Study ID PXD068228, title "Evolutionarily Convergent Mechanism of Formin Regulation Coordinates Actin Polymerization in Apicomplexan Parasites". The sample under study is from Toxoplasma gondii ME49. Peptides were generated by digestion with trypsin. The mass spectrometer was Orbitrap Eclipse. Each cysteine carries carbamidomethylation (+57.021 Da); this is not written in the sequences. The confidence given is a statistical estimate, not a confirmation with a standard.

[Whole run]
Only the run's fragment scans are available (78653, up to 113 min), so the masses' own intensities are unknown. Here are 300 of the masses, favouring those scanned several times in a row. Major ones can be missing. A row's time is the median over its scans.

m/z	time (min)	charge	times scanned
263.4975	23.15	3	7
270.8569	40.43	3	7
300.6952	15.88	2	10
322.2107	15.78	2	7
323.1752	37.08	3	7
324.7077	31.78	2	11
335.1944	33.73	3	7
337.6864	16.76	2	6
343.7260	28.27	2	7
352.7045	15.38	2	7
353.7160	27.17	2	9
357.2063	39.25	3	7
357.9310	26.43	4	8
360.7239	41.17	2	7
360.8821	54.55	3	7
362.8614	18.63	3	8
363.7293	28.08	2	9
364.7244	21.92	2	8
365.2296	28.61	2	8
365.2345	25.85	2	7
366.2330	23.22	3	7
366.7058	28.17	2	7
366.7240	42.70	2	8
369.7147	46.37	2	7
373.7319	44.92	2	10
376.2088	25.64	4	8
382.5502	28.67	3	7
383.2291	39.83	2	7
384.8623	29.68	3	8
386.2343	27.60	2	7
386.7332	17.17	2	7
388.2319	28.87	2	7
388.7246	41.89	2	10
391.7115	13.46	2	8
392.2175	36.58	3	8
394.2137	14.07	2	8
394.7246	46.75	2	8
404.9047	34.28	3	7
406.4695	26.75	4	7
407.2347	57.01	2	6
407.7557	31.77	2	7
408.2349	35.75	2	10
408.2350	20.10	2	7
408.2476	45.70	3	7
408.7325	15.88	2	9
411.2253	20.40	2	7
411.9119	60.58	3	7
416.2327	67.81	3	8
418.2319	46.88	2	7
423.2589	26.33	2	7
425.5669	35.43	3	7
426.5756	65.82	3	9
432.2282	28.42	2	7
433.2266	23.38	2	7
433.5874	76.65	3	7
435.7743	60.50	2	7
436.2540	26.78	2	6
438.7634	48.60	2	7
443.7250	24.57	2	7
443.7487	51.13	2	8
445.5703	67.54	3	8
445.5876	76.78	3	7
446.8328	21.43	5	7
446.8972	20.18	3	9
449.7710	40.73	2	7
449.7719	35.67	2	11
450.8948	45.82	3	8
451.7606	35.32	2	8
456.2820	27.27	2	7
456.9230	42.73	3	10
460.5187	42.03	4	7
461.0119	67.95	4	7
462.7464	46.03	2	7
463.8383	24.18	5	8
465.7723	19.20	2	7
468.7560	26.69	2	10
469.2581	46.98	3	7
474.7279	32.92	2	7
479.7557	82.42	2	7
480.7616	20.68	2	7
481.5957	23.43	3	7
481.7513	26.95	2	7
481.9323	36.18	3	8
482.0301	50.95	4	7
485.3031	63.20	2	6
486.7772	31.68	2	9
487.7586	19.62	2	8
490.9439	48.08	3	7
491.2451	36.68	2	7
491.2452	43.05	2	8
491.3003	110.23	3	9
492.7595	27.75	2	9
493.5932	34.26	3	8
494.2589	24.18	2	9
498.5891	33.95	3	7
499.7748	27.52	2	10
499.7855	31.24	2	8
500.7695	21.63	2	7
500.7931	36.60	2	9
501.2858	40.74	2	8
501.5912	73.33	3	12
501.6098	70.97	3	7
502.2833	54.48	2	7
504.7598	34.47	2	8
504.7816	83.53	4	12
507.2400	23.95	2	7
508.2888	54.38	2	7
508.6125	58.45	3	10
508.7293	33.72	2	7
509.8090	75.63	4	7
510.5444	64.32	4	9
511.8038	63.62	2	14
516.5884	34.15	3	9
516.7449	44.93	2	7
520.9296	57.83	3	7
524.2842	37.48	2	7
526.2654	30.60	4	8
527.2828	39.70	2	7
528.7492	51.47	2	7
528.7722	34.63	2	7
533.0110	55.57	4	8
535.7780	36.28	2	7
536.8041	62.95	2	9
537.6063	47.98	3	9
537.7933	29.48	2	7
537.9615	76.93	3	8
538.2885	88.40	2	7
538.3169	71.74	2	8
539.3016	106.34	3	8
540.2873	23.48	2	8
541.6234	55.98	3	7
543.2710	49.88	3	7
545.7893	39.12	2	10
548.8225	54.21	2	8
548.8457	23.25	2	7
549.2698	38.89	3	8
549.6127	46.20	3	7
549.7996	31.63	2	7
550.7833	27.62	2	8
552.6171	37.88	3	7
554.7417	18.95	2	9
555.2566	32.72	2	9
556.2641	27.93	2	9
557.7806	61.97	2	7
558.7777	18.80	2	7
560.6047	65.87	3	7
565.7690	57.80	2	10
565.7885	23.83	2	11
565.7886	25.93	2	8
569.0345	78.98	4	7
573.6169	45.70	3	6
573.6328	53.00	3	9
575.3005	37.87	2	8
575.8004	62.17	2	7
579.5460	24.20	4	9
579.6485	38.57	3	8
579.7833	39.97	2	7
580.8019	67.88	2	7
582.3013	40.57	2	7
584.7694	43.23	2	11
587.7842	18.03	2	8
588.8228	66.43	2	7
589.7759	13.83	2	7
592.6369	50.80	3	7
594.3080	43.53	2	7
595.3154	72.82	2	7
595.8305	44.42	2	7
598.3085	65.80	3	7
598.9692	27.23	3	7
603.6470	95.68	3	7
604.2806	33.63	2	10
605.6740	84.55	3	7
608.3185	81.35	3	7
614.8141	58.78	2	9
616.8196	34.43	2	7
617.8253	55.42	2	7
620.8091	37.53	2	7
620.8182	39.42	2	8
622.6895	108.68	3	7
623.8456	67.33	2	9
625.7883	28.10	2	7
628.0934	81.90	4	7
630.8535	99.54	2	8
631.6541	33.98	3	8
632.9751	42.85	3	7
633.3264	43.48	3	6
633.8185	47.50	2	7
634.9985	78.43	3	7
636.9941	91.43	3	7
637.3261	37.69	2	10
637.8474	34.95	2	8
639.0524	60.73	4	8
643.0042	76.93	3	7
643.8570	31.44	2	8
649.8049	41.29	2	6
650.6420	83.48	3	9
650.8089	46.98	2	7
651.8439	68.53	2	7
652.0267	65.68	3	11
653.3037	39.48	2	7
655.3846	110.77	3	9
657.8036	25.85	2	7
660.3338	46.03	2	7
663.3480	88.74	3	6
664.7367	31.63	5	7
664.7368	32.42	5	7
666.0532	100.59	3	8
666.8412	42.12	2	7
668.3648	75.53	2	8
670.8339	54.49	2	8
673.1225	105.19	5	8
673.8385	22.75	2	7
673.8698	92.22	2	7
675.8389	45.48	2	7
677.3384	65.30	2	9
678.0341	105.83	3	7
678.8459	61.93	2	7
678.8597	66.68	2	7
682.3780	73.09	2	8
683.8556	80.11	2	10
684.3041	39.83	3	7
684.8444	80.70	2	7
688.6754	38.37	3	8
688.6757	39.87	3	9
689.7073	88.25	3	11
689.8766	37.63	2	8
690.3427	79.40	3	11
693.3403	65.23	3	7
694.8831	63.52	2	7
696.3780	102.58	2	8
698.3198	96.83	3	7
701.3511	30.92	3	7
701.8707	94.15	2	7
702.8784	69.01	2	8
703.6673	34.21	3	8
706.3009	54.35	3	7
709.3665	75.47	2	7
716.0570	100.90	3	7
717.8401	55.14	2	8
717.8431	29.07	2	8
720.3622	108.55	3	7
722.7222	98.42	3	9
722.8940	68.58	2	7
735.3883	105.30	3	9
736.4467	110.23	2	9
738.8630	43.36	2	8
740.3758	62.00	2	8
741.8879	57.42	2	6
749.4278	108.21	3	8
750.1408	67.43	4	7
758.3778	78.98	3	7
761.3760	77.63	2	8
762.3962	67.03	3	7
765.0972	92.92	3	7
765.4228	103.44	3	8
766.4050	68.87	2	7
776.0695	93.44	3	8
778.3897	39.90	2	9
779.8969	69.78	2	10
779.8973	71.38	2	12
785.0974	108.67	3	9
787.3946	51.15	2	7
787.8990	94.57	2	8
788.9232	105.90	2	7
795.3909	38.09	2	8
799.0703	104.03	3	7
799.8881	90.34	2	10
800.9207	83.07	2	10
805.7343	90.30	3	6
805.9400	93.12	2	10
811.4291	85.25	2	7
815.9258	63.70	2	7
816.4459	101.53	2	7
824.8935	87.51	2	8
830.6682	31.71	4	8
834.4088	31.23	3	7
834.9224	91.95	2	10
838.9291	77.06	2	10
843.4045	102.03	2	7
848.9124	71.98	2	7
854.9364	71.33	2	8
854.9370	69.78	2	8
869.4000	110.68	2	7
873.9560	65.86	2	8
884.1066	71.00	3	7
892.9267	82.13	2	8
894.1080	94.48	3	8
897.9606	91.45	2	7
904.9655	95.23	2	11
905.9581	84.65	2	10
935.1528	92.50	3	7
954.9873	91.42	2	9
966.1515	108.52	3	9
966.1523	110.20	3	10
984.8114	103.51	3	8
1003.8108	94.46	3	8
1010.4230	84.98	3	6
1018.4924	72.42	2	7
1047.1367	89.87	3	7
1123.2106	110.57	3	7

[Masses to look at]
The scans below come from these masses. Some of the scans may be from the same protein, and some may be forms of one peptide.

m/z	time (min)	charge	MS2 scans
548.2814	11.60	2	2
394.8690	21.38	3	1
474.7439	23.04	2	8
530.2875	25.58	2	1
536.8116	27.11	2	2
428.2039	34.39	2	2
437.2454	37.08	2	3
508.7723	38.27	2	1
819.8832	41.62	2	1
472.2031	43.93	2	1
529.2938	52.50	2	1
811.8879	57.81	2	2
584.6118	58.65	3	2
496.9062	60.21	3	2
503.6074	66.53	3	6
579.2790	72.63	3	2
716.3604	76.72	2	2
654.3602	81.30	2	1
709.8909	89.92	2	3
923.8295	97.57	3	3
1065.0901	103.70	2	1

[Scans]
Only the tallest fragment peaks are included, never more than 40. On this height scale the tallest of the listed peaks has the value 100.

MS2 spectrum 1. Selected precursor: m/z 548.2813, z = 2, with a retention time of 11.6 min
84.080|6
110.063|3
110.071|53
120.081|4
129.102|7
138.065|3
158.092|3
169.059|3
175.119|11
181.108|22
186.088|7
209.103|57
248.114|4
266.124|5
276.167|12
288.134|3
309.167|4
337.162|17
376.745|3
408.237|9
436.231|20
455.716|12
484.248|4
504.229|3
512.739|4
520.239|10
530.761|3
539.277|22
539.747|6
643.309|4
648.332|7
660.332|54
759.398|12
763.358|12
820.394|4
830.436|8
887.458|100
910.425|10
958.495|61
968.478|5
Fragment assignments: [(110.071, "imm(H)"), (158.092, "y1-NH3+"), (175.119, "y1+"), (181.108, "a2+"), (209.103, "b2+"), (248.114, "b3-H2O+"), (266.124, "b3+"), (276.167, "y2+"), (309.167, "a4+"), (337.162, "b4+"), (408.237, "a5+"), (436.231, "b5+"), (539.277, "precursor-H2O++"), (643.309, "y6-NH3+"), (660.332, "y6+"), (759.398, "y7+"), (820.394, "b9+"), (830.436, "y8+"), (887.458, "y9+"), (958.495, "y10+")]
Best match: HAGAVPASETR
Match probability: 99%

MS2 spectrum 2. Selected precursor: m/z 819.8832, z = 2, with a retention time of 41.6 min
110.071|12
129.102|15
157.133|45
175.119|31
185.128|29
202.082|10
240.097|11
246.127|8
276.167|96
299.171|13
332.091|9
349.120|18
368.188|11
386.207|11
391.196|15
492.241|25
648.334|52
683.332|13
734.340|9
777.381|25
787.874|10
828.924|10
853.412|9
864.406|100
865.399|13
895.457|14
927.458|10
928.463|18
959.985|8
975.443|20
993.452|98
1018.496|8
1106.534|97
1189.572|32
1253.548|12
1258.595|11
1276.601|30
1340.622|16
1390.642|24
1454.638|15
Fragment assignments: [(157.133, "a2+"), (175.119, "y1+"), (185.128, "b2+"), (202.082, "internal NS"), (276.167, "y2+"), (299.171, "b3+"), (349.120, "internal NSM[Oxidation]"), (368.188, "b4-H2O+"), (386.207, "b4+"), (391.196, "y3+"), (492.241, "y4+"), (648.334, "y6+"), (777.381, "y7+"), (864.406, "y8+"), (975.443, "y9-H2O+"), (993.452, "y9+"), (1106.534, "y10+"), (1189.572, "y11-CH4SO+"), (1253.548, "y11+"), (1276.601, "y12-CH4SO+"), (1340.622, "y12+"), (1390.642, "y13-CH4SO+"), (1454.638, "y13+")]
Best match: AINSM[Oxidation]LESEGVTDTR
Match probability: 99%

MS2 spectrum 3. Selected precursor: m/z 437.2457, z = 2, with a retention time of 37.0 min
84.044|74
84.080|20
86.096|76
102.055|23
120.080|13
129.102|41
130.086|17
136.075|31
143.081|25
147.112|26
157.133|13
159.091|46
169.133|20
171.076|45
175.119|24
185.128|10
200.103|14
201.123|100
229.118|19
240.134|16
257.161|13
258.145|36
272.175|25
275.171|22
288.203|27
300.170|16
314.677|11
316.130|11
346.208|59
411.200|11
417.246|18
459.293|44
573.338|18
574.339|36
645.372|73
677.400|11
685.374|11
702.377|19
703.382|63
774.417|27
Fragment assignments: [(84.044, "imm(E-H2O)"), (84.080, "imm(K-NH3)"), (86.096, "imm(L/I)"), (102.055, "imm(E)"), (129.102, "y1-H2O+"), (130.086, "y1-NH3+"), (147.112, "y1+"), (157.133, "internal LA-CO"), (159.091, "imm(W)"), (185.128, "internal LA"), (200.103, "internal AQ"), (201.123, "a2+"), (229.118, "b2+"), (257.161, "y2-H2O+"), (258.145, "y2-NH3+"), (272.175, "internal WL-CO"), (275.171, "y2+"), (300.170, "internal WL"), (314.677, "y5-NH3++"), (316.130, "internal EW"), (346.208, "y3+"), (459.293, "y4+"), (645.372, "y5+"), (774.417, "y6+")]
Best match: VEWLAQK
Match probability: 99%

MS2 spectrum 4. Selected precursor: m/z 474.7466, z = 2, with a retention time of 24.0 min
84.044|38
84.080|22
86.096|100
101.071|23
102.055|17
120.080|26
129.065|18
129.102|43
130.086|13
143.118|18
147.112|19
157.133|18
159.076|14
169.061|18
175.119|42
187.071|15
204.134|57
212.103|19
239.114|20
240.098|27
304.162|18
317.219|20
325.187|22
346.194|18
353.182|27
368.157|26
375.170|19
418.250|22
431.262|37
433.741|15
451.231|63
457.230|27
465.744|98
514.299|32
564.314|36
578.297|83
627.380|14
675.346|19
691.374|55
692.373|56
Fragment assignments: [(84.044, "imm(E-H2O)"), (84.080, "imm(K-NH3)"), (86.096, "imm(L/I)"), (101.071, "internal GA-CO"), (102.055, "a1+"), (129.065, "internal GA"), (129.102, "y1-H2O+"), (130.086, "y1-NH3+"), (147.112, "y1+"), (159.076, "a2+"), (169.061, "b2-H2O+"), (187.071, "b2+"), (204.134, "y2+"), (240.098, "b3-H2O+"), (317.219, "y3+"), (346.194, "y6++"), (353.182, "b4-H2O+"), (375.170, "internal LM[Oxidation]N"), (431.262, "y4+"), (465.744, "precursor-H2O++"), (514.299, "y5-CH4SO+"), (578.297, "y5+"), (627.380, "y6-CH4SO+")]
Best match: EGALM[Oxidation]NLGK
Match probability: 99%

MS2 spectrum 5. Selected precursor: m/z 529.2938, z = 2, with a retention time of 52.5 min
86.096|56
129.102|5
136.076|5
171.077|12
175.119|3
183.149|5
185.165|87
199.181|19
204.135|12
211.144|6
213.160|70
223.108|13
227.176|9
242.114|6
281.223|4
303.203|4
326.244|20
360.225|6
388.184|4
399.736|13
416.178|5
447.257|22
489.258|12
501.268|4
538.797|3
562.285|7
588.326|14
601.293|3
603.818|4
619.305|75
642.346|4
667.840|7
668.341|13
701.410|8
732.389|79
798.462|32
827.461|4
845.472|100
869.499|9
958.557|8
Fragment assignments: [(86.096, "imm(L/I)"), (171.077, "b2-H2O+"), (175.119, "y1+"), (242.114, "b3-H2O+"), (399.736, "y7++"), (489.258, "y4+"), (588.326, "y5+"), (701.410, "y6+"), (798.462, "y7+"), (869.499, "y8+")]
Best match: TSAPLVWGAR
Match probability: 99%
Probably co-isolated: VIILGDSGVGK (2+), giving y2+ 204.135, b2+ 213.160, y3+ 303.203, b3+ 326.244, y4+ 360.225, y5+ 447.257, y6+ 562.285, y7+ 619.305, y8+ 732.389, y9+ 845.472, y10+ 958.557

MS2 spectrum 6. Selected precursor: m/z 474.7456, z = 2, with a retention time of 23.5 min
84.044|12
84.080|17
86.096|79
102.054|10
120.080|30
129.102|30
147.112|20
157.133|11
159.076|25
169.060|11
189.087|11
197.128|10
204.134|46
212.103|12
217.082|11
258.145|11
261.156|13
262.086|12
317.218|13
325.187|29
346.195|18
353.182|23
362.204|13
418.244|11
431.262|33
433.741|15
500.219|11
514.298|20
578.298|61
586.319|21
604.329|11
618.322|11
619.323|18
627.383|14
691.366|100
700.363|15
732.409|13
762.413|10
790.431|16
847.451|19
The same precursor as scan 4. Shared peaks include scan 4's y1+, y2+, y3+, y4+, y5+ and y6++.
Fragment assignments: [(84.044, "imm(E-H2O)"), (84.080, "imm(K-NH3)"), (86.096, "imm(L/I)"), (102.054, "a1+"), (129.102, "y1-H2O+"), (147.112, "y1+"), (159.076, "a2+"), (169.060, "b2-H2O+"), (204.134, "y2+"), (262.086, "internal M[Oxidation]N"), (317.218, "y3+"), (346.195, "y6++"), (353.182, "b4-H2O+"), (431.262, "y4+"), (500.219, "b5-H2O+"), (514.298, "y5-CH4SO+"), (578.298, "y5+"), (627.383, "y6-CH4SO+"), (762.413, "y7+")]
Best match: EGALM[Oxidation]NLGK
Match probability: 99%
Probably co-isolated: TGVSELTGGK (2+), giving b3+ 258.145, y3+ 261.156, y4+ 362.204, y6+ 604.329, y8+ 790.431, y9+ 847.451

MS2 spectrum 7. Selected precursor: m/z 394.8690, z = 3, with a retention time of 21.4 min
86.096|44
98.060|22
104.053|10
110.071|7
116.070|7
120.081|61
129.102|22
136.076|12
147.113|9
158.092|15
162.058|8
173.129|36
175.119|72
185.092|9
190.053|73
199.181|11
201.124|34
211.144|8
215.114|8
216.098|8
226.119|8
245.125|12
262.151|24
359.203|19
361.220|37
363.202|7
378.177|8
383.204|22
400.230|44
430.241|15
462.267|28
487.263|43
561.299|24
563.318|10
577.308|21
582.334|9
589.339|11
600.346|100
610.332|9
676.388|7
Fragment assignments: [(104.053, "imm(M)"), (120.081, "imm(F)"), (158.092, "y1-NH3+"), (175.119, "y1+"), (245.125, "y2-NH3+"), (262.151, "y2+"), (361.220, "y3+"), (462.267, "y4+")]
Best match: MKEANFTVSR
Match probability: 90%

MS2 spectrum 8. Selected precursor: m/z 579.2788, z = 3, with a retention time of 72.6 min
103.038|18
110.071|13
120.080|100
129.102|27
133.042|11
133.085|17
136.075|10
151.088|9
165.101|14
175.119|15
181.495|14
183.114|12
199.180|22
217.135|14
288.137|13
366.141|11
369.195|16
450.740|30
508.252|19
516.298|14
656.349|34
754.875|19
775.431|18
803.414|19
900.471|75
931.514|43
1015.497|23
Fragment assignments: [(110.071, "imm(H)"), (120.080, "imm(F)"), (175.119, "y1+"), (288.137, "b3-H2O+"), (450.740, "y8++"), (508.252, "y9++"), (656.349, "y6+"), (803.414, "y7+"), (900.471, "y8+"), (1015.497, "y9+")]
Best match: GTFQMGVDPFSTVHGR
Match probability: 90%

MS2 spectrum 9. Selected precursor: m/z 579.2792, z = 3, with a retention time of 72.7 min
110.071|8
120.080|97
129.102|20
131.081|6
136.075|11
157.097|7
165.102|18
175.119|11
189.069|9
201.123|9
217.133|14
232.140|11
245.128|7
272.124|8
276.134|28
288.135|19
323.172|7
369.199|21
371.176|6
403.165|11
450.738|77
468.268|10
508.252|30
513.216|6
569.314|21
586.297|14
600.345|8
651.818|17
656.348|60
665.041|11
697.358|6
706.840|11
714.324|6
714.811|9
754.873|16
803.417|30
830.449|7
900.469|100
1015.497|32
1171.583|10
The same precursor as scan 8 and at about the same time. The peaks in common include that scan's y1+, y6+, y7+, y8+, y8++, y9+ and y9++.
Fragment assignments: [(110.071, "imm(H)"), (120.080, "imm(F)"), (129.102, "internal GV-CO"), (131.081, "a2+"), (157.097, "internal GV"), (175.119, "y1+"), (189.069, "internal MG"), (201.123, "internal TV"), (217.133, "internal PF-CO"), (232.140, "y2+"), (245.128, "internal PF"), (272.124, "internal GVD"), (276.134, "internal FQ"), (288.135, "b3-H2O+"), (369.199, "y3+"), (403.165, "internal MGVD"), (450.738, "y8++"), (468.268, "y4+"), (508.252, "y9++"), (569.314, "y5+"), (586.297, "y11++"), (651.818, "y12++"), (656.348, "y6+"), (706.840, "y13-H2O++"), (803.417, "y7+"), (900.469, "y8+"), (1015.497, "y9+"), (1171.583, "y11+")]
Best match: GTFQMGVDPFSTVHGR
Match probability: 99%

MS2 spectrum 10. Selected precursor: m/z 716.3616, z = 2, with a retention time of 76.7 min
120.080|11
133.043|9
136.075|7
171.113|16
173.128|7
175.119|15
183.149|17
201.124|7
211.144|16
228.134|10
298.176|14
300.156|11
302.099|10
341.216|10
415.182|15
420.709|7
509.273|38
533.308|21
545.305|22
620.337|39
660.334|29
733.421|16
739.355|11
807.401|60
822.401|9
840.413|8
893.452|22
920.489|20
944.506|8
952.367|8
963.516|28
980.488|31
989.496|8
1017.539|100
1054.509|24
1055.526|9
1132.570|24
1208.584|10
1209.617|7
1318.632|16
Fragment assignments: [(120.080, "imm(F)"), (171.113, "b2+"), (175.119, "y1+"), (183.149, "internal PL-CO"), (211.144, "internal PL"), (300.156, "b3+"), (302.099, "internal GED"), (415.182, "b4+"), (509.273, "y9++"), (545.305, "y5+"), (660.334, "y6+"), (807.401, "y7+"), (920.489, "y8+"), (1017.539, "y9+"), (1132.570, "y10+"), (1318.632, "y12+")]
Best match: LGEDPLFDAEAVR
Match probability: 99%

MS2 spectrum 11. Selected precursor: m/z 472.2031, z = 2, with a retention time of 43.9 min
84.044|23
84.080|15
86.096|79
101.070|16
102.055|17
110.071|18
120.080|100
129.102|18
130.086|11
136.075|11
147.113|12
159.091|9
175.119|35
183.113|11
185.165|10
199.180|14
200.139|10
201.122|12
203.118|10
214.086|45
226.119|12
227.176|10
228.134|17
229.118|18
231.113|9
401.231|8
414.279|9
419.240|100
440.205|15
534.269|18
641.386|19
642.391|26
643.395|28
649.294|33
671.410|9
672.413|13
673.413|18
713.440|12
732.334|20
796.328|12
Fragment assignments: [(120.080, "imm(F)"), (175.119, "y1+"), (231.113, "b2-CH4SO+"), (401.231, "y3-H2O+"), (419.240, "y3+"), (440.205, "precursor-CH4SO++"), (534.269, "y4+"), (649.294, "y5+"), (732.334, "y6-CH4SO+"), (796.328, "y6+")]
Best match: FM[Oxidation]DDPFR
Match probability: 99%

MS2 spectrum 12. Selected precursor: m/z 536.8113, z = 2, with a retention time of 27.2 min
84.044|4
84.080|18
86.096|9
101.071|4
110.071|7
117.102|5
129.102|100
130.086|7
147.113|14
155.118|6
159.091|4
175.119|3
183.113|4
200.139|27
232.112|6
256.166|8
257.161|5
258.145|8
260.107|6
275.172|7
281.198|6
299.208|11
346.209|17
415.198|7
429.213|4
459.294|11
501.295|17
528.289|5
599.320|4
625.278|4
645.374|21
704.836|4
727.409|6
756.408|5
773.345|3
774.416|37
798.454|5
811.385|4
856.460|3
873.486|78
Relative to scan 3, the neutral mass is about 199.13 Da heavier. Shared peaks include that scan's y1+, y2+, y3+, y4+, y5+ and y6+.
Fragment assignments: [(84.044, "imm(E-H2O)"), (84.080, "imm(K-NH3)"), (86.096, "imm(L/I)"), (101.071, "imm(Q)"), (129.102, "y1-H2O+"), (130.086, "y1-NH3+"), (147.113, "y1+"), (159.091, "imm(W)"), (183.113, "b2-NH3+"), (200.139, "b2+"), (257.161, "y2-H2O+"), (258.145, "y2-NH3+"), (275.172, "y2+"), (281.198, "b3-H2O+"), (299.208, "b3+"), (346.209, "y3+"), (415.198, "internal VEW"), (429.213, "internal EWL"), (459.294, "y4+"), (501.295, "y8++"), (645.374, "y5+"), (727.409, "b6+"), (756.408, "y6-H2O+"), (774.416, "y6+"), (798.454, "b7+"), (856.460, "y7-NH3+"), (873.486, "y7+")]
Best match: AKVEWLAQK
Match probability: 99%

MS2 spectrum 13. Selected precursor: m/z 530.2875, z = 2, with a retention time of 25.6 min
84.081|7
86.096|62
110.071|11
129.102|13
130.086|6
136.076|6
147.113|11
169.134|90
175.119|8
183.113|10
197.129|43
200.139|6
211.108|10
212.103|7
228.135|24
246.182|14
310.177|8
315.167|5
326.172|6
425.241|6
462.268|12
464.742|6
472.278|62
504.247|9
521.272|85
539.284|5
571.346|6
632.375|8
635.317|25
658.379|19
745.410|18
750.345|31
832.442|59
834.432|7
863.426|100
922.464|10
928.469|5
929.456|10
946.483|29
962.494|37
Fragment assignments: [(84.081, "imm(K-NH3)"), (86.096, "imm(L/I)"), (129.102, "y1-H2O+"), (130.086, "y1-NH3+"), (147.113, "y1+"), (169.134, "internal VP-CO"), (197.129, "internal VP"), (200.139, "a2+"), (211.108, "b2-NH3+"), (228.135, "b2+"), (246.182, "y2+"), (315.167, "b3+"), (326.172, "internal VPE"), (425.241, "internal VPEV"), (464.742, "y9-H2O++"), (472.278, "y4+"), (571.346, "y5+"), (658.379, "y6+"), (745.410, "y7+"), (832.442, "y8+"), (928.469, "y9-H2O+"), (929.456, "y9-NH3+"), (946.483, "y9+")]
Best match: INSSSVPEVK
Match probability: 99%

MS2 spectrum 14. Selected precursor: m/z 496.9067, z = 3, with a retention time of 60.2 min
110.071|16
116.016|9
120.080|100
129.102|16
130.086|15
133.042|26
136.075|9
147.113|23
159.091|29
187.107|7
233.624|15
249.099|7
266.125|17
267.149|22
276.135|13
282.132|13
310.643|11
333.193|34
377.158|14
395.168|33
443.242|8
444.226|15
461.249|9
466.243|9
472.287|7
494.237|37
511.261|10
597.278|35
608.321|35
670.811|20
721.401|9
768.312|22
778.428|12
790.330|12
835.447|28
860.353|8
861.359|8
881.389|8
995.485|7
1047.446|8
Fragment assignments: [(110.071, "imm(H)"), (120.080, "imm(F)"), (129.102, "y1-H2O+"), (130.086, "y1-NH3+"), (133.042, "imm(C(cam))"), (147.113, "y1+"), (159.091, "imm(W)"), (249.099, "b2-NH3+"), (266.125, "b2+"), (276.135, "internal FQ"), (333.193, "y2+"), (377.158, "b3-H2O+"), (395.168, "b3+"), (443.242, "y3-H2O+"), (444.226, "y3-NH3+"), (461.249, "y3+"), (466.243, "a4+"), (494.237, "b4+"), (608.321, "y4+"), (721.401, "y5+"), (768.312, "b7+"), (778.428, "y6+"), (835.447, "y7+"), (881.389, "b8+"), (995.485, "y8+")]
Best match: HQEVCGGLFQWK
Match probability: 99%

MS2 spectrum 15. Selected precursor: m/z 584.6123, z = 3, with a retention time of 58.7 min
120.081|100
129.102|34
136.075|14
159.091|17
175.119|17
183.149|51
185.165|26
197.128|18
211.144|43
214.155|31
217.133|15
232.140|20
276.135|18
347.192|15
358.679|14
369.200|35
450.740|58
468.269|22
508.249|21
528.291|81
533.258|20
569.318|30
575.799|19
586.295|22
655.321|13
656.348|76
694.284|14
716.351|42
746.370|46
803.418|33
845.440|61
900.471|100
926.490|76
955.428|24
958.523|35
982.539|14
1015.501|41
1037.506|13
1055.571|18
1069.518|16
Compared with scan 9, this peptide measures about 16.00 Da heavier. Shared peaks include scan 9's y5+, y6+, y7+, y8+, y8++, y9+, y9++ and y11++.
Fragment assignments: [(120.081, "imm(F)"), (175.119, "y1+"), (232.140, "y2+"), (276.135, "internal FQ"), (369.200, "y3+"), (450.740, "y8++"), (468.269, "y4+"), (508.249, "y9++"), (569.318, "y5+"), (586.295, "y11++"), (656.348, "y6+"), (803.418, "y7+"), (900.471, "y8+"), (1015.501, "y9+")]
Best match: GTFQM[Oxidation]GVDPFSTVHGR
Match probability: 99%

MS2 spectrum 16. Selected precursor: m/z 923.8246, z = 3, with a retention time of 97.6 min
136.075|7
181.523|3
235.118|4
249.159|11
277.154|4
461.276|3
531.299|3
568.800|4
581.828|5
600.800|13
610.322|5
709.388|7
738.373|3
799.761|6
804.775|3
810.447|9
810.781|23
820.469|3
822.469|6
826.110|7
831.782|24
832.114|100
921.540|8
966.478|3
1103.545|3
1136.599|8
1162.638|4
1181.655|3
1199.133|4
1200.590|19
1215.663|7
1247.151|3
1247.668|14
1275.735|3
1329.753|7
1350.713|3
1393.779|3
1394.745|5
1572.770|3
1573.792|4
Fragment assignments: [(136.075, "imm(Y)"), (249.159, "a2+"), (277.154, "b2+"), (568.800, "y10-CH4SO++"), (600.800, "y10++"), (738.373, "y6+"), (831.782, "y23+++"), (966.478, "y8+"), (1103.545, "y9+"), (1136.599, "y10-CH4SO+"), (1200.590, "y10+"), (1247.151, "y23++"), (1572.770, "y14+")]
Best match: YLPPSTQVVLVSATLPHEVLEM[Oxidation]TTK
Match probability: 90%

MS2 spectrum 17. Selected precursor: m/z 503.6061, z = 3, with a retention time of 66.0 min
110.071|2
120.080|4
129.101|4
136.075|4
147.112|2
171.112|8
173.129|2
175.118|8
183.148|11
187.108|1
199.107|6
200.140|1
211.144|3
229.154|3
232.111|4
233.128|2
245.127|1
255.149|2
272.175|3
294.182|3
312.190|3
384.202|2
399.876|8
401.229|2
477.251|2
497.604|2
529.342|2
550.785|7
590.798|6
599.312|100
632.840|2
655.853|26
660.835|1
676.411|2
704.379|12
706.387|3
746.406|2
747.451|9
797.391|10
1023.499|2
Fragment assignments: [(120.080, "imm(F)"), (136.075, "imm(Y)"), (171.112, "a2+"), (175.118, "y1+"), (183.148, "internal PL-CO"), (199.107, "b2+"), (211.144, "internal PL"), (245.127, "internal PF"), (294.182, "b3-H2O+"), (312.190, "b3+"), (399.876, "y10+++"), (401.229, "internal PFR"), (477.251, "y8++"), (497.604, "precursor-H2O+++"), (550.785, "y9++"), (590.798, "y10-NH3++"), (599.312, "y10++"), (655.853, "y11++"), (704.379, "y12++"), (797.391, "y7+")]
Best match: TPLPFRPGGFTYR
Match probability: 99%

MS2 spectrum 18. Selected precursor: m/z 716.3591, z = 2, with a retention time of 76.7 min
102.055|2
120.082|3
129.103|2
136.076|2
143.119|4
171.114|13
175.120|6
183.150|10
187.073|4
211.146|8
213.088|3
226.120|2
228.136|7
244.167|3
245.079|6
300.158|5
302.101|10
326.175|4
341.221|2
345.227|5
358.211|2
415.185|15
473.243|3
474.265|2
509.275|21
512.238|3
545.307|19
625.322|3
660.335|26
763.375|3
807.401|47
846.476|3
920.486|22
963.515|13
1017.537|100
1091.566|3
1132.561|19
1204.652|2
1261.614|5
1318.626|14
Same precursor as scan 10 and at about the same time. Recurring here: scan 10's y5+, y6+, y7+, y8+, y9+, y9++, y10+ and y12+.
Fragment assignments: [(102.055, "imm(E)"), (120.082, "imm(F)"), (143.119, "a2+"), (171.114, "b2+"), (175.120, "y1+"), (183.150, "internal PL-CO"), (187.073, "internal GE"), (211.146, "internal PL"), (213.088, "internal DP"), (245.079, "internal ED"), (300.158, "b3+"), (302.101, "internal GED"), (326.175, "internal DPL"), (345.227, "y3+"), (415.185, "b4+"), (473.243, "internal DPLF"), (474.265, "y4+"), (509.275, "y9++"), (512.238, "b5+"), (545.307, "y5+"), (625.322, "b6+"), (660.335, "y6+"), (807.401, "y7+"), (920.486, "y8+"), (1017.537, "y9+"), (1132.561, "y10+"), (1261.614, "y11+"), (1318.626, "y12+")]
Best match: LGEDPLFDAEAVR
Match probability: 99%

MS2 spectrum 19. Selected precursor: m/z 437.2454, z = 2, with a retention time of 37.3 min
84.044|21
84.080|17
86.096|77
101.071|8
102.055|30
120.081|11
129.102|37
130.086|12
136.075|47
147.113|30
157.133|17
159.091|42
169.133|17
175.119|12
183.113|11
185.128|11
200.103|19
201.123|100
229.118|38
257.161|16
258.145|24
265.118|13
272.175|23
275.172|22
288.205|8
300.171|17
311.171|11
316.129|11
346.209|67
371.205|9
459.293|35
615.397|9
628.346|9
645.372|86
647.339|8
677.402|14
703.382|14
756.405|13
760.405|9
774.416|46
The same precursor as scan 3 and at about the same time. Shared peaks include scan 3's b2+, y1+, y2+, y3+, y4+, y5+ and y6+.
Fragment assignments: [(84.044, "imm(E-H2O)"), (84.080, "imm(K-NH3)"), (86.096, "imm(L/I)"), (101.071, "imm(Q)"), (102.055, "imm(E)"), (129.102, "y1-H2O+"), (130.086, "y1-NH3+"), (147.113, "y1+"), (157.133, "internal LA-CO"), (159.091, "imm(W)"), (185.128, "internal LA"), (200.103, "internal AQ"), (201.123, "a2+"), (229.118, "b2+"), (257.161, "y2-H2O+"), (258.145, "y2-NH3+"), (272.175, "internal WL-CO"), (275.172, "y2+"), (300.171, "internal WL"), (316.129, "internal EW"), (346.209, "y3+"), (371.205, "internal WLA"), (459.293, "y4+"), (628.346, "y5-NH3+"), (645.372, "y5+"), (756.405, "y6-H2O+"), (774.416, "y6+")]
Best match: VEWLAQK
Match probability: 99%

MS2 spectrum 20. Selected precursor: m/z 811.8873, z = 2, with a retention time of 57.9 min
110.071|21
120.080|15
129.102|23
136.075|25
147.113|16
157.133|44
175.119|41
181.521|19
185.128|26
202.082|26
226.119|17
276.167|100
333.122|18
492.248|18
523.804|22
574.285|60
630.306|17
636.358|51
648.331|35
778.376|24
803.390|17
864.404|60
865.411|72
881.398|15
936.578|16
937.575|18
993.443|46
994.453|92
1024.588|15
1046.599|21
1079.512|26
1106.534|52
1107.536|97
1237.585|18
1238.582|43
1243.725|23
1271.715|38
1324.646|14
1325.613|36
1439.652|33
Compared with scan 2, the neutral mass is about 15.99 Da lighter. Shared peaks include scan 2's b2+, y1+, y2+, y4+, y6+, y8+, y9+ and y10+.
Fragment assignments: [(157.133, "a2+"), (175.119, "y1+"), (185.128, "b2+"), (276.167, "y2+"), (333.122, "internal NSM"), (492.248, "y4+"), (574.285, "y5-NH3+"), (648.331, "y6+"), (803.390, "precursor-NH3++"), (864.404, "y8+"), (993.443, "y9+"), (1106.534, "y10+"), (1237.585, "y11+")]
Best match: AINSMLESEGVTDTR
Match probability: 99%

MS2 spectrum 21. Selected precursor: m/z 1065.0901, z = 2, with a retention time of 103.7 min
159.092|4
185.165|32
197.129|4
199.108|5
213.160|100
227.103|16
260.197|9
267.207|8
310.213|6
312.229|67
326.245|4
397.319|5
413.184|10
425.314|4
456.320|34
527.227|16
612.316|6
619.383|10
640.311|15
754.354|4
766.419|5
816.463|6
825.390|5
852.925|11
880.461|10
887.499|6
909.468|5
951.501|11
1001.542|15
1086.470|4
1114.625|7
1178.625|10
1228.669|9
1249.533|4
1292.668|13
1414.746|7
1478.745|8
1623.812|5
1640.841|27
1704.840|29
Fragment assignments: [(185.165, "a2+"), (213.160, "b2+")]
Best match: LVTVLKDQQREGALM[Oxidation]NLGK
Match probability: 15%
Next best: LVHSHNRRGVVEDAAVGALK with an M+1 precursor, probability 10%; anything else, probability 75%
Another sequence also explains some of the peaks.
Probably co-isolated: LVVLPEWNINANM[Oxidation]YPVLK (2+), giving y2+ 260.197, b3+ 312.229, b4+ 425.314, y4+ 456.320, y5+ 619.383, y6+ 766.419, y7+ 880.461, y8+ 951.501, y10+ 1178.625, y11+ 1292.668, y12+ 1478.745, y14+ 1704.840

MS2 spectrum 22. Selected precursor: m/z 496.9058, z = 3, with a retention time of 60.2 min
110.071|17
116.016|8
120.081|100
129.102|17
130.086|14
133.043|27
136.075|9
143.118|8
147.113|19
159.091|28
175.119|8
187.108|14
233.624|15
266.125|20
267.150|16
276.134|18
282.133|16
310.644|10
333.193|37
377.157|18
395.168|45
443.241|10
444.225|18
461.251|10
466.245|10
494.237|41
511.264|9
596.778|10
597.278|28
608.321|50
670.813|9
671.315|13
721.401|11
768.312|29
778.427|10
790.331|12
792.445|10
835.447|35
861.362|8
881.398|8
The same precursor as scan 14 and at about the same time. Shared peaks include scan 14's b8+, y1+, y2+, y3+, y4+, y5+, y6+ and y7+.
Fragment assignments: [(110.071, "imm(H)"), (120.081, "imm(F)"), (129.102, "y1-H2O+"), (130.086, "y1-NH3+"), (133.043, "imm(C(cam))"), (147.113, "y1+"), (159.091, "imm(W)"), (266.125, "b2+"), (276.134, "internal FQ"), (333.193, "y2+"), (377.157, "b3-H2O+"), (395.168, "b3+"), (443.241, "y3-H2O+"), (444.225, "y3-NH3+"), (461.251, "y3+"), (466.245, "a4+"), (494.237, "b4+"), (608.321, "y4+"), (721.401, "y5+"), (768.312, "b7+"), (778.427, "y6+"), (835.447, "y7+"), (881.398, "b8+")]
Best match: HQEVCGGLFQWK
Match probability: 99%

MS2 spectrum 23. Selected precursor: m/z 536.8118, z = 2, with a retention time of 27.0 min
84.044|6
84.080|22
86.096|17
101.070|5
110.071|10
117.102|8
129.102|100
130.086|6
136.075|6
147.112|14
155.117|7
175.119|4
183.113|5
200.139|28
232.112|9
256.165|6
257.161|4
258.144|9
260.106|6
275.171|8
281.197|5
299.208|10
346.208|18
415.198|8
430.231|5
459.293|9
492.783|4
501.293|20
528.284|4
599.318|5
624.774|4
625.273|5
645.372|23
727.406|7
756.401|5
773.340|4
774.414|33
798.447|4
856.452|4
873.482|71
The same precursor as scan 12 and at about the same time. Shared peaks include scan 12's y1+, y2+, y3+, y4+, y5+, y6+, y7+ and y8++.
Fragment assignments: [(84.044, "imm(E-H2O)"), (84.080, "imm(K-NH3)"), (86.096, "imm(L/I)"), (101.070, "imm(Q)"), (129.102, "y1-H2O+"), (130.086, "y1-NH3+"), (147.112, "y1+"), (183.113, "b2-NH3+"), (200.139, "b2+"), (257.161, "y2-H2O+"), (258.144, "y2-NH3+"), (275.171, "y2+"), (281.197, "b3-H2O+"), (299.208, "b3+"), (346.208, "y3+"), (415.198, "internal VEW"), (459.293, "y4+"), (492.783, "y8-NH3++"), (501.293, "y8++"), (528.284, "internal VEWL"), (645.372, "y5+"), (727.406, "b6+"), (756.401, "y6-H2O+"), (774.414, "y6+"), (798.447, "b7+"), (856.452, "y7-NH3+"), (873.482, "y7+")]
Best match: AKVEWLAQK
Match probability: 99%

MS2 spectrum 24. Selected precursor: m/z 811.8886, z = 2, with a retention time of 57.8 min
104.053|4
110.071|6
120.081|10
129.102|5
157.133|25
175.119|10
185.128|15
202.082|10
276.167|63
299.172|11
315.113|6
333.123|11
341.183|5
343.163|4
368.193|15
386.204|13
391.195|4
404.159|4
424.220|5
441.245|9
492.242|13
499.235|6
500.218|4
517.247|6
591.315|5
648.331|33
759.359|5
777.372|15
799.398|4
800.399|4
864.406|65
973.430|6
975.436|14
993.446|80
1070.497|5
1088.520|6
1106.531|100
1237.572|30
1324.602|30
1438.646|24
Same precursor as scan 20 and at about the same time. The peaks in common include scan 20's y1+, y2+, y4+, y6+, y8+, y9+, y10+ and y11+.
Fragment assignments: [(104.053, "imm(M)"), (157.133, "a2+"), (175.119, "y1+"), (185.128, "b2+"), (202.082, "internal NS"), (276.167, "y2+"), (299.172, "b3+"), (315.113, "internal NSM-H2O"), (333.123, "internal NSM"), (368.193, "b4-H2O+"), (386.204, "b4+"), (391.195, "y3+"), (492.242, "y4+"), (499.235, "b5-H2O+"), (500.218, "b5-NH3+"), (517.247, "b5+"), (591.315, "y5+"), (648.331, "y6+"), (777.372, "y7+"), (864.406, "y8+"), (975.436, "b9+"), (993.446, "y9+"), (1088.520, "y10-H2O+"), (1106.531, "y10+"), (1237.572, "y11+"), (1324.602, "y12+"), (1438.646, "y13+")]
Best match: AINSMLESEGVTDTR
Match probability: 99%

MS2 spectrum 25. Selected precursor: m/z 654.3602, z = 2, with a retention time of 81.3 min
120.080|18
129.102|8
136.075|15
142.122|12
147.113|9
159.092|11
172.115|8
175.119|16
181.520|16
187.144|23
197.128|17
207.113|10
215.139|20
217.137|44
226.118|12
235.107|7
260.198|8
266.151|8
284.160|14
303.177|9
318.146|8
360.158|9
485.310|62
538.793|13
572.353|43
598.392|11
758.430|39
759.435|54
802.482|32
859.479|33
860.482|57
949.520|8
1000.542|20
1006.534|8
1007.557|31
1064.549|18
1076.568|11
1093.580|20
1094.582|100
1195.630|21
Fragment assignments: [(120.080, "imm(F)"), (159.092, "imm(W)"), (175.119, "y1+"), (187.144, "a2+"), (197.128, "b2-H2O+"), (215.139, "b2+"), (284.160, "b3-H2O+"), (303.177, "y2+"), (572.353, "y5+"), (758.430, "y6+"), (859.479, "y7+"), (1093.580, "y9+")]
Best match: LTSFTWGLVQR
Match probability: 99%

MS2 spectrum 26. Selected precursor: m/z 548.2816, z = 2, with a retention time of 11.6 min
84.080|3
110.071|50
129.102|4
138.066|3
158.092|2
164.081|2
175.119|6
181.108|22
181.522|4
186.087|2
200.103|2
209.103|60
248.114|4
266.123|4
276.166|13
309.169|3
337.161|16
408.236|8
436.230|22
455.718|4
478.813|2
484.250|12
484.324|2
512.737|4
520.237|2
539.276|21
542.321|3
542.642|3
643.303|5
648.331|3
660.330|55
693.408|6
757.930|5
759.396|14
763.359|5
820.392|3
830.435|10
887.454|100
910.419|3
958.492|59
Same precursor as scan 1 and at about the same time. Recurring here: that scan's b9+, y1+, y2+, y6+, y7+, y8+, y9+ and y10+.
Fragment assignments: [(110.071, "imm(H)"), (158.092, "y1-NH3+"), (175.119, "y1+"), (181.108, "a2+"), (200.103, "internal AGA"), (209.103, "b2+"), (248.114, "b3-H2O+"), (266.123, "b3+"), (276.166, "y2+"), (309.169, "a4+"), (337.161, "b4+"), (408.236, "a5+"), (436.230, "b5+"), (539.276, "precursor-H2O++"), (643.303, "y6-NH3+"), (660.330, "y6+"), (759.396, "y7+"), (820.392, "b9+"), (830.435, "y8+"), (887.454, "y9+"), (958.492, "y10+")]
Best match: HAGAVPASETR
Match probability: 99%

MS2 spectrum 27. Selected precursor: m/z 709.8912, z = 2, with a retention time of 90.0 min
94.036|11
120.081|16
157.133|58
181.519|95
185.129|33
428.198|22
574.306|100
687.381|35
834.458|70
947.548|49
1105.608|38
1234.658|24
Fragment assignments: [(120.081, "imm(F)"), (157.133, "a2+"), (185.129, "b2+"), (428.198, "internal PLGC"), (574.306, "y5+"), (687.381, "y6+"), (834.458, "y7+"), (947.548, "y8+"), (1105.608, "y10+"), (1234.658, "y11+")]
Best match: AIESALFLPLGCK
Match probability: 99%

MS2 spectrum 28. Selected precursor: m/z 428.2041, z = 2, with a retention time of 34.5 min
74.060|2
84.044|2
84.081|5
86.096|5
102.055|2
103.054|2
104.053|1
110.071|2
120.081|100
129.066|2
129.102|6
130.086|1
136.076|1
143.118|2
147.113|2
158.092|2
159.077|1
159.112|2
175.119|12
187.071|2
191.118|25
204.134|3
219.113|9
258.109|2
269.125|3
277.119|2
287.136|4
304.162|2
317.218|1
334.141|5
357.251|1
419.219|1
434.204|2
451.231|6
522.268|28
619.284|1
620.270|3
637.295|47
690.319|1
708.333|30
Fragment assignments: [(84.044, "imm(E-H2O)"), (102.055, "imm(E)"), (120.081, "imm(F)"), (158.092, "y1-NH3+"), (159.077, "internal AD-CO"), (175.119, "y1+"), (187.071, "internal AD"), (191.118, "a2+"), (219.113, "b2+"), (258.109, "internal ADA"), (277.119, "internal FE"), (287.136, "y2-NH3+"), (304.162, "y2+"), (334.141, "b3+"), (434.204, "y3-NH3+"), (451.231, "y3+"), (522.268, "y4+"), (619.284, "y5-H2O+"), (620.270, "y5-NH3+"), (637.295, "y5+"), (690.319, "y6-H2O+"), (708.333, "y6+")]
Best match: FADAFER
Match probability: 99%

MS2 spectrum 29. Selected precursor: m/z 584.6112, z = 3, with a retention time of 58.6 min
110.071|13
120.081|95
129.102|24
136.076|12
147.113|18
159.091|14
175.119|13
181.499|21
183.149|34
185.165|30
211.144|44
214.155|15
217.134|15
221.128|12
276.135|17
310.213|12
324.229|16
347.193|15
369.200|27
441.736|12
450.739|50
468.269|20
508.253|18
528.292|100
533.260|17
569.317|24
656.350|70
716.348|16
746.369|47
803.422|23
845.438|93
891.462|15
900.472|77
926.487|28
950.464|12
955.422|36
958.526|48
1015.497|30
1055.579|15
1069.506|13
Same precursor as scan 15 and at about the same time. Recurring here: scan 15's y4+, y5+, y6+, y7+, y8+, y8++, y9+ and y9++.
Fragment assignments: [(110.071, "imm(H)"), (120.081, "imm(F)"), (175.119, "y1+"), (369.200, "y3+"), (441.736, "y8-H2O++"), (450.739, "y8++"), (468.269, "y4+"), (508.253, "y9++"), (569.317, "y5+"), (656.350, "y6+"), (803.422, "y7+"), (900.472, "y8+"), (1015.497, "y9+")]
Best match: GTFQM[Oxidation]GVDPFSTVHGR
Match probability: 99%

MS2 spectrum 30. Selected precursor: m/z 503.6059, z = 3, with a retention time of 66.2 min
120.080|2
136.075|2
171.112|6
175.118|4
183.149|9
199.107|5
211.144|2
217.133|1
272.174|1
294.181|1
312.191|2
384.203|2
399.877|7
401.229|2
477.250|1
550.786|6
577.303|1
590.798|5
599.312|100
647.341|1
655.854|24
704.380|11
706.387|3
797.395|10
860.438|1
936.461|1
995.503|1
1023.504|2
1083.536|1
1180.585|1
The same precursor as scan 17 and at about the same time. Recurring here: that scan's y1+, y7+, y8++, y9++, y10++, y10+++, y11++ and y12++.
Fragment assignments: [(120.080, "imm(F)"), (136.075, "imm(Y)"), (171.112, "a2+"), (175.118, "y1+"), (183.149, "internal PL-CO"), (199.107, "b2+"), (211.144, "internal PL"), (294.181, "b3-H2O+"), (312.191, "b3+"), (399.877, "y10+++"), (401.229, "internal PFR"), (477.250, "y8++"), (550.786, "y9++"), (590.798, "y10-NH3++"), (599.312, "y10++"), (647.341, "y11-NH3++"), (655.854, "y11++"), (704.380, "y12++"), (797.395, "y7+"), (936.461, "y8-NH3+"), (1083.536, "y9-NH3+"), (1180.585, "y10-NH3+")]
Best match: TPLPFRPGGFTYR
Match probability: 99%

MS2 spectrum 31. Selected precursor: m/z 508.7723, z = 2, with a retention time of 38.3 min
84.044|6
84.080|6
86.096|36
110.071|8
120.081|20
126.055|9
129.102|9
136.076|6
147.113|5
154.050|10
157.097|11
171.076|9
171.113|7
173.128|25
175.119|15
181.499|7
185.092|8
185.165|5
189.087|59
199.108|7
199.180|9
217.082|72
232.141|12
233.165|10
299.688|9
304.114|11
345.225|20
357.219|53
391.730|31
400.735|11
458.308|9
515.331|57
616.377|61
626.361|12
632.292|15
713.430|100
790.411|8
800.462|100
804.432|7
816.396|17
Fragment assignments: [(84.044, "imm(E-H2O)"), (86.096, "imm(L/I)"), (157.097, "internal SP-CO"), (171.113, "internal GI"), (175.119, "y1+"), (185.092, "internal SP"), (189.087, "a2+"), (199.108, "internal PT"), (217.082, "b2+"), (232.141, "y2+"), (299.688, "y6-H2O++"), (304.114, "b3+"), (345.225, "y3+"), (357.219, "y7++"), (391.730, "y8-H2O++"), (400.735, "y8++"), (458.308, "y4+"), (515.331, "y5+"), (616.377, "y6+"), (713.430, "y7+"), (800.462, "y8+")]
Best match: SESPTGILGR
Match probability: 99%

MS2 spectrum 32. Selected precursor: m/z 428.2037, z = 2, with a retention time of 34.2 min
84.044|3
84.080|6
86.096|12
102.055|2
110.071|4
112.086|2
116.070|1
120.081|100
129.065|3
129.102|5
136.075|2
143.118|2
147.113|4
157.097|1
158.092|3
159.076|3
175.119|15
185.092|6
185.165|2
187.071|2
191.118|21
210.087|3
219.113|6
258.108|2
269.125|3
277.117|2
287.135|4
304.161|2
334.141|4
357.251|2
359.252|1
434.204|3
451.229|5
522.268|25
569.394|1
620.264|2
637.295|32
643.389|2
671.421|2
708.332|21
Same precursor as scan 28 and at about the same time. Shared peaks include scan 28's b2+, b3+, y1+, y2+, y3+, y4+, y5+ and y6+.
Fragment assignments: [(84.044, "imm(E-H2O)"), (102.055, "imm(E)"), (112.086, "imm(R-NH3)"), (120.081, "imm(F)"), (158.092, "y1-NH3+"), (159.076, "internal AD-CO"), (175.119, "y1+"), (187.071, "internal AD"), (191.118, "a2+"), (219.113, "b2+"), (258.108, "internal ADA"), (277.117, "internal FE"), (287.135, "y2-NH3+"), (304.161, "y2+"), (334.141, "b3+"), (434.204, "y3-NH3+"), (451.229, "y3+"), (522.268, "y4+"), (620.264, "y5-NH3+"), (637.295, "y5+"), (708.332, "y6+")]
Best match: FADAFER
Match probability: 99%

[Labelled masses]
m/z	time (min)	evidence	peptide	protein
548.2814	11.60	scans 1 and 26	HAGAVPASETR	Lipase (A0A7J6K261)
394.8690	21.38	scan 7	MKEANFTVSR	RNA helicase (A0A125YSV6)
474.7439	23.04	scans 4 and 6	EGALM[Oxidation]NLGK	Lipase (A0A7J6K261)
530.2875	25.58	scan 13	INSSSVPEVK	Lipase (A0A7J6K261)
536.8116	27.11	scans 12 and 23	AKVEWLAQK	RNA helicase (A0A125YSV6)
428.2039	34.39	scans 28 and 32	FADAFER	Lipase (A0A7J6K261)
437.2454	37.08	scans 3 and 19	VEWLAQK	RNA helicase (A0A125YSV6)
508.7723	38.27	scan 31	SESPTGILGR	Lipase (A0A7J6K261)
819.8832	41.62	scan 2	AINSM[Oxidation]LESEGVTDTR	Lipase (A0A7J6K261)
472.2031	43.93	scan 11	FM[Oxidation]DDPFR	RNA helicase (A0A125YSV6)
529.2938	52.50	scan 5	TSAPLVWGAR	Lipase (A0A7J6K261)
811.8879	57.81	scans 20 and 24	AINSMLESEGVTDTR	Lipase (A0A7J6K261)
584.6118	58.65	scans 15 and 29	GTFQM[Oxidation]GVDPFSTVHGR	Lipase (A0A7J6K261)
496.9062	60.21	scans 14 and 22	HQEVCGGLFQWK	Lipase (A0A7J6K261)
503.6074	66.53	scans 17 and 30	TPLPFRPGGFTYR	Lipase (A0A7J6K261)
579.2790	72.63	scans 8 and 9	GTFQMGVDPFSTVHGR	Lipase (A0A7J6K261)
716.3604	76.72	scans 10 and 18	LGEDPLFDAEAVR	Lipase (A0A7J6K261)
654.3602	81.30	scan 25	LTSFTWGLVQR	Lipase (A0A7J6K261)
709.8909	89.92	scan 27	AIESALFLPLGCK	Lipase (A0A7J6K261)
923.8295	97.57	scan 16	YLPPSTQVVLVSATLPHEVLEM[Oxidation]TTK	RNA helicase (A0A125YSV6)
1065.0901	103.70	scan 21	LVTVLKDQQREGALM[Oxidation]NLGK (only a guess)	Lipase (A0A7J6K261), if the peptide is right

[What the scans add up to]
- Scans 1, 2, 4, 5, 6, 8, 9, 10, 13, 14, 15, 17, 18, 20, 22, 24, 25, 26, 27, 28, 29, 30, 31 and 32: 13 peptides of Lipase (TGRH88_068630, A0A7J6K261). These scans cover residues 180-195, 262-271, 290-300, 517-541, 558-564, 570-582, 594-603, 675-684, 700-710 and 721-757 of its 1409 residues. Scan 21 may belong here too.
- Scans 3, 7, 11, 12, 16, 19 and 23: 5 peptides of RNA helicase (TGME49_256770, A0A125YSV6). These scans cover residues 191-222 and 272-290 of its 395 residues.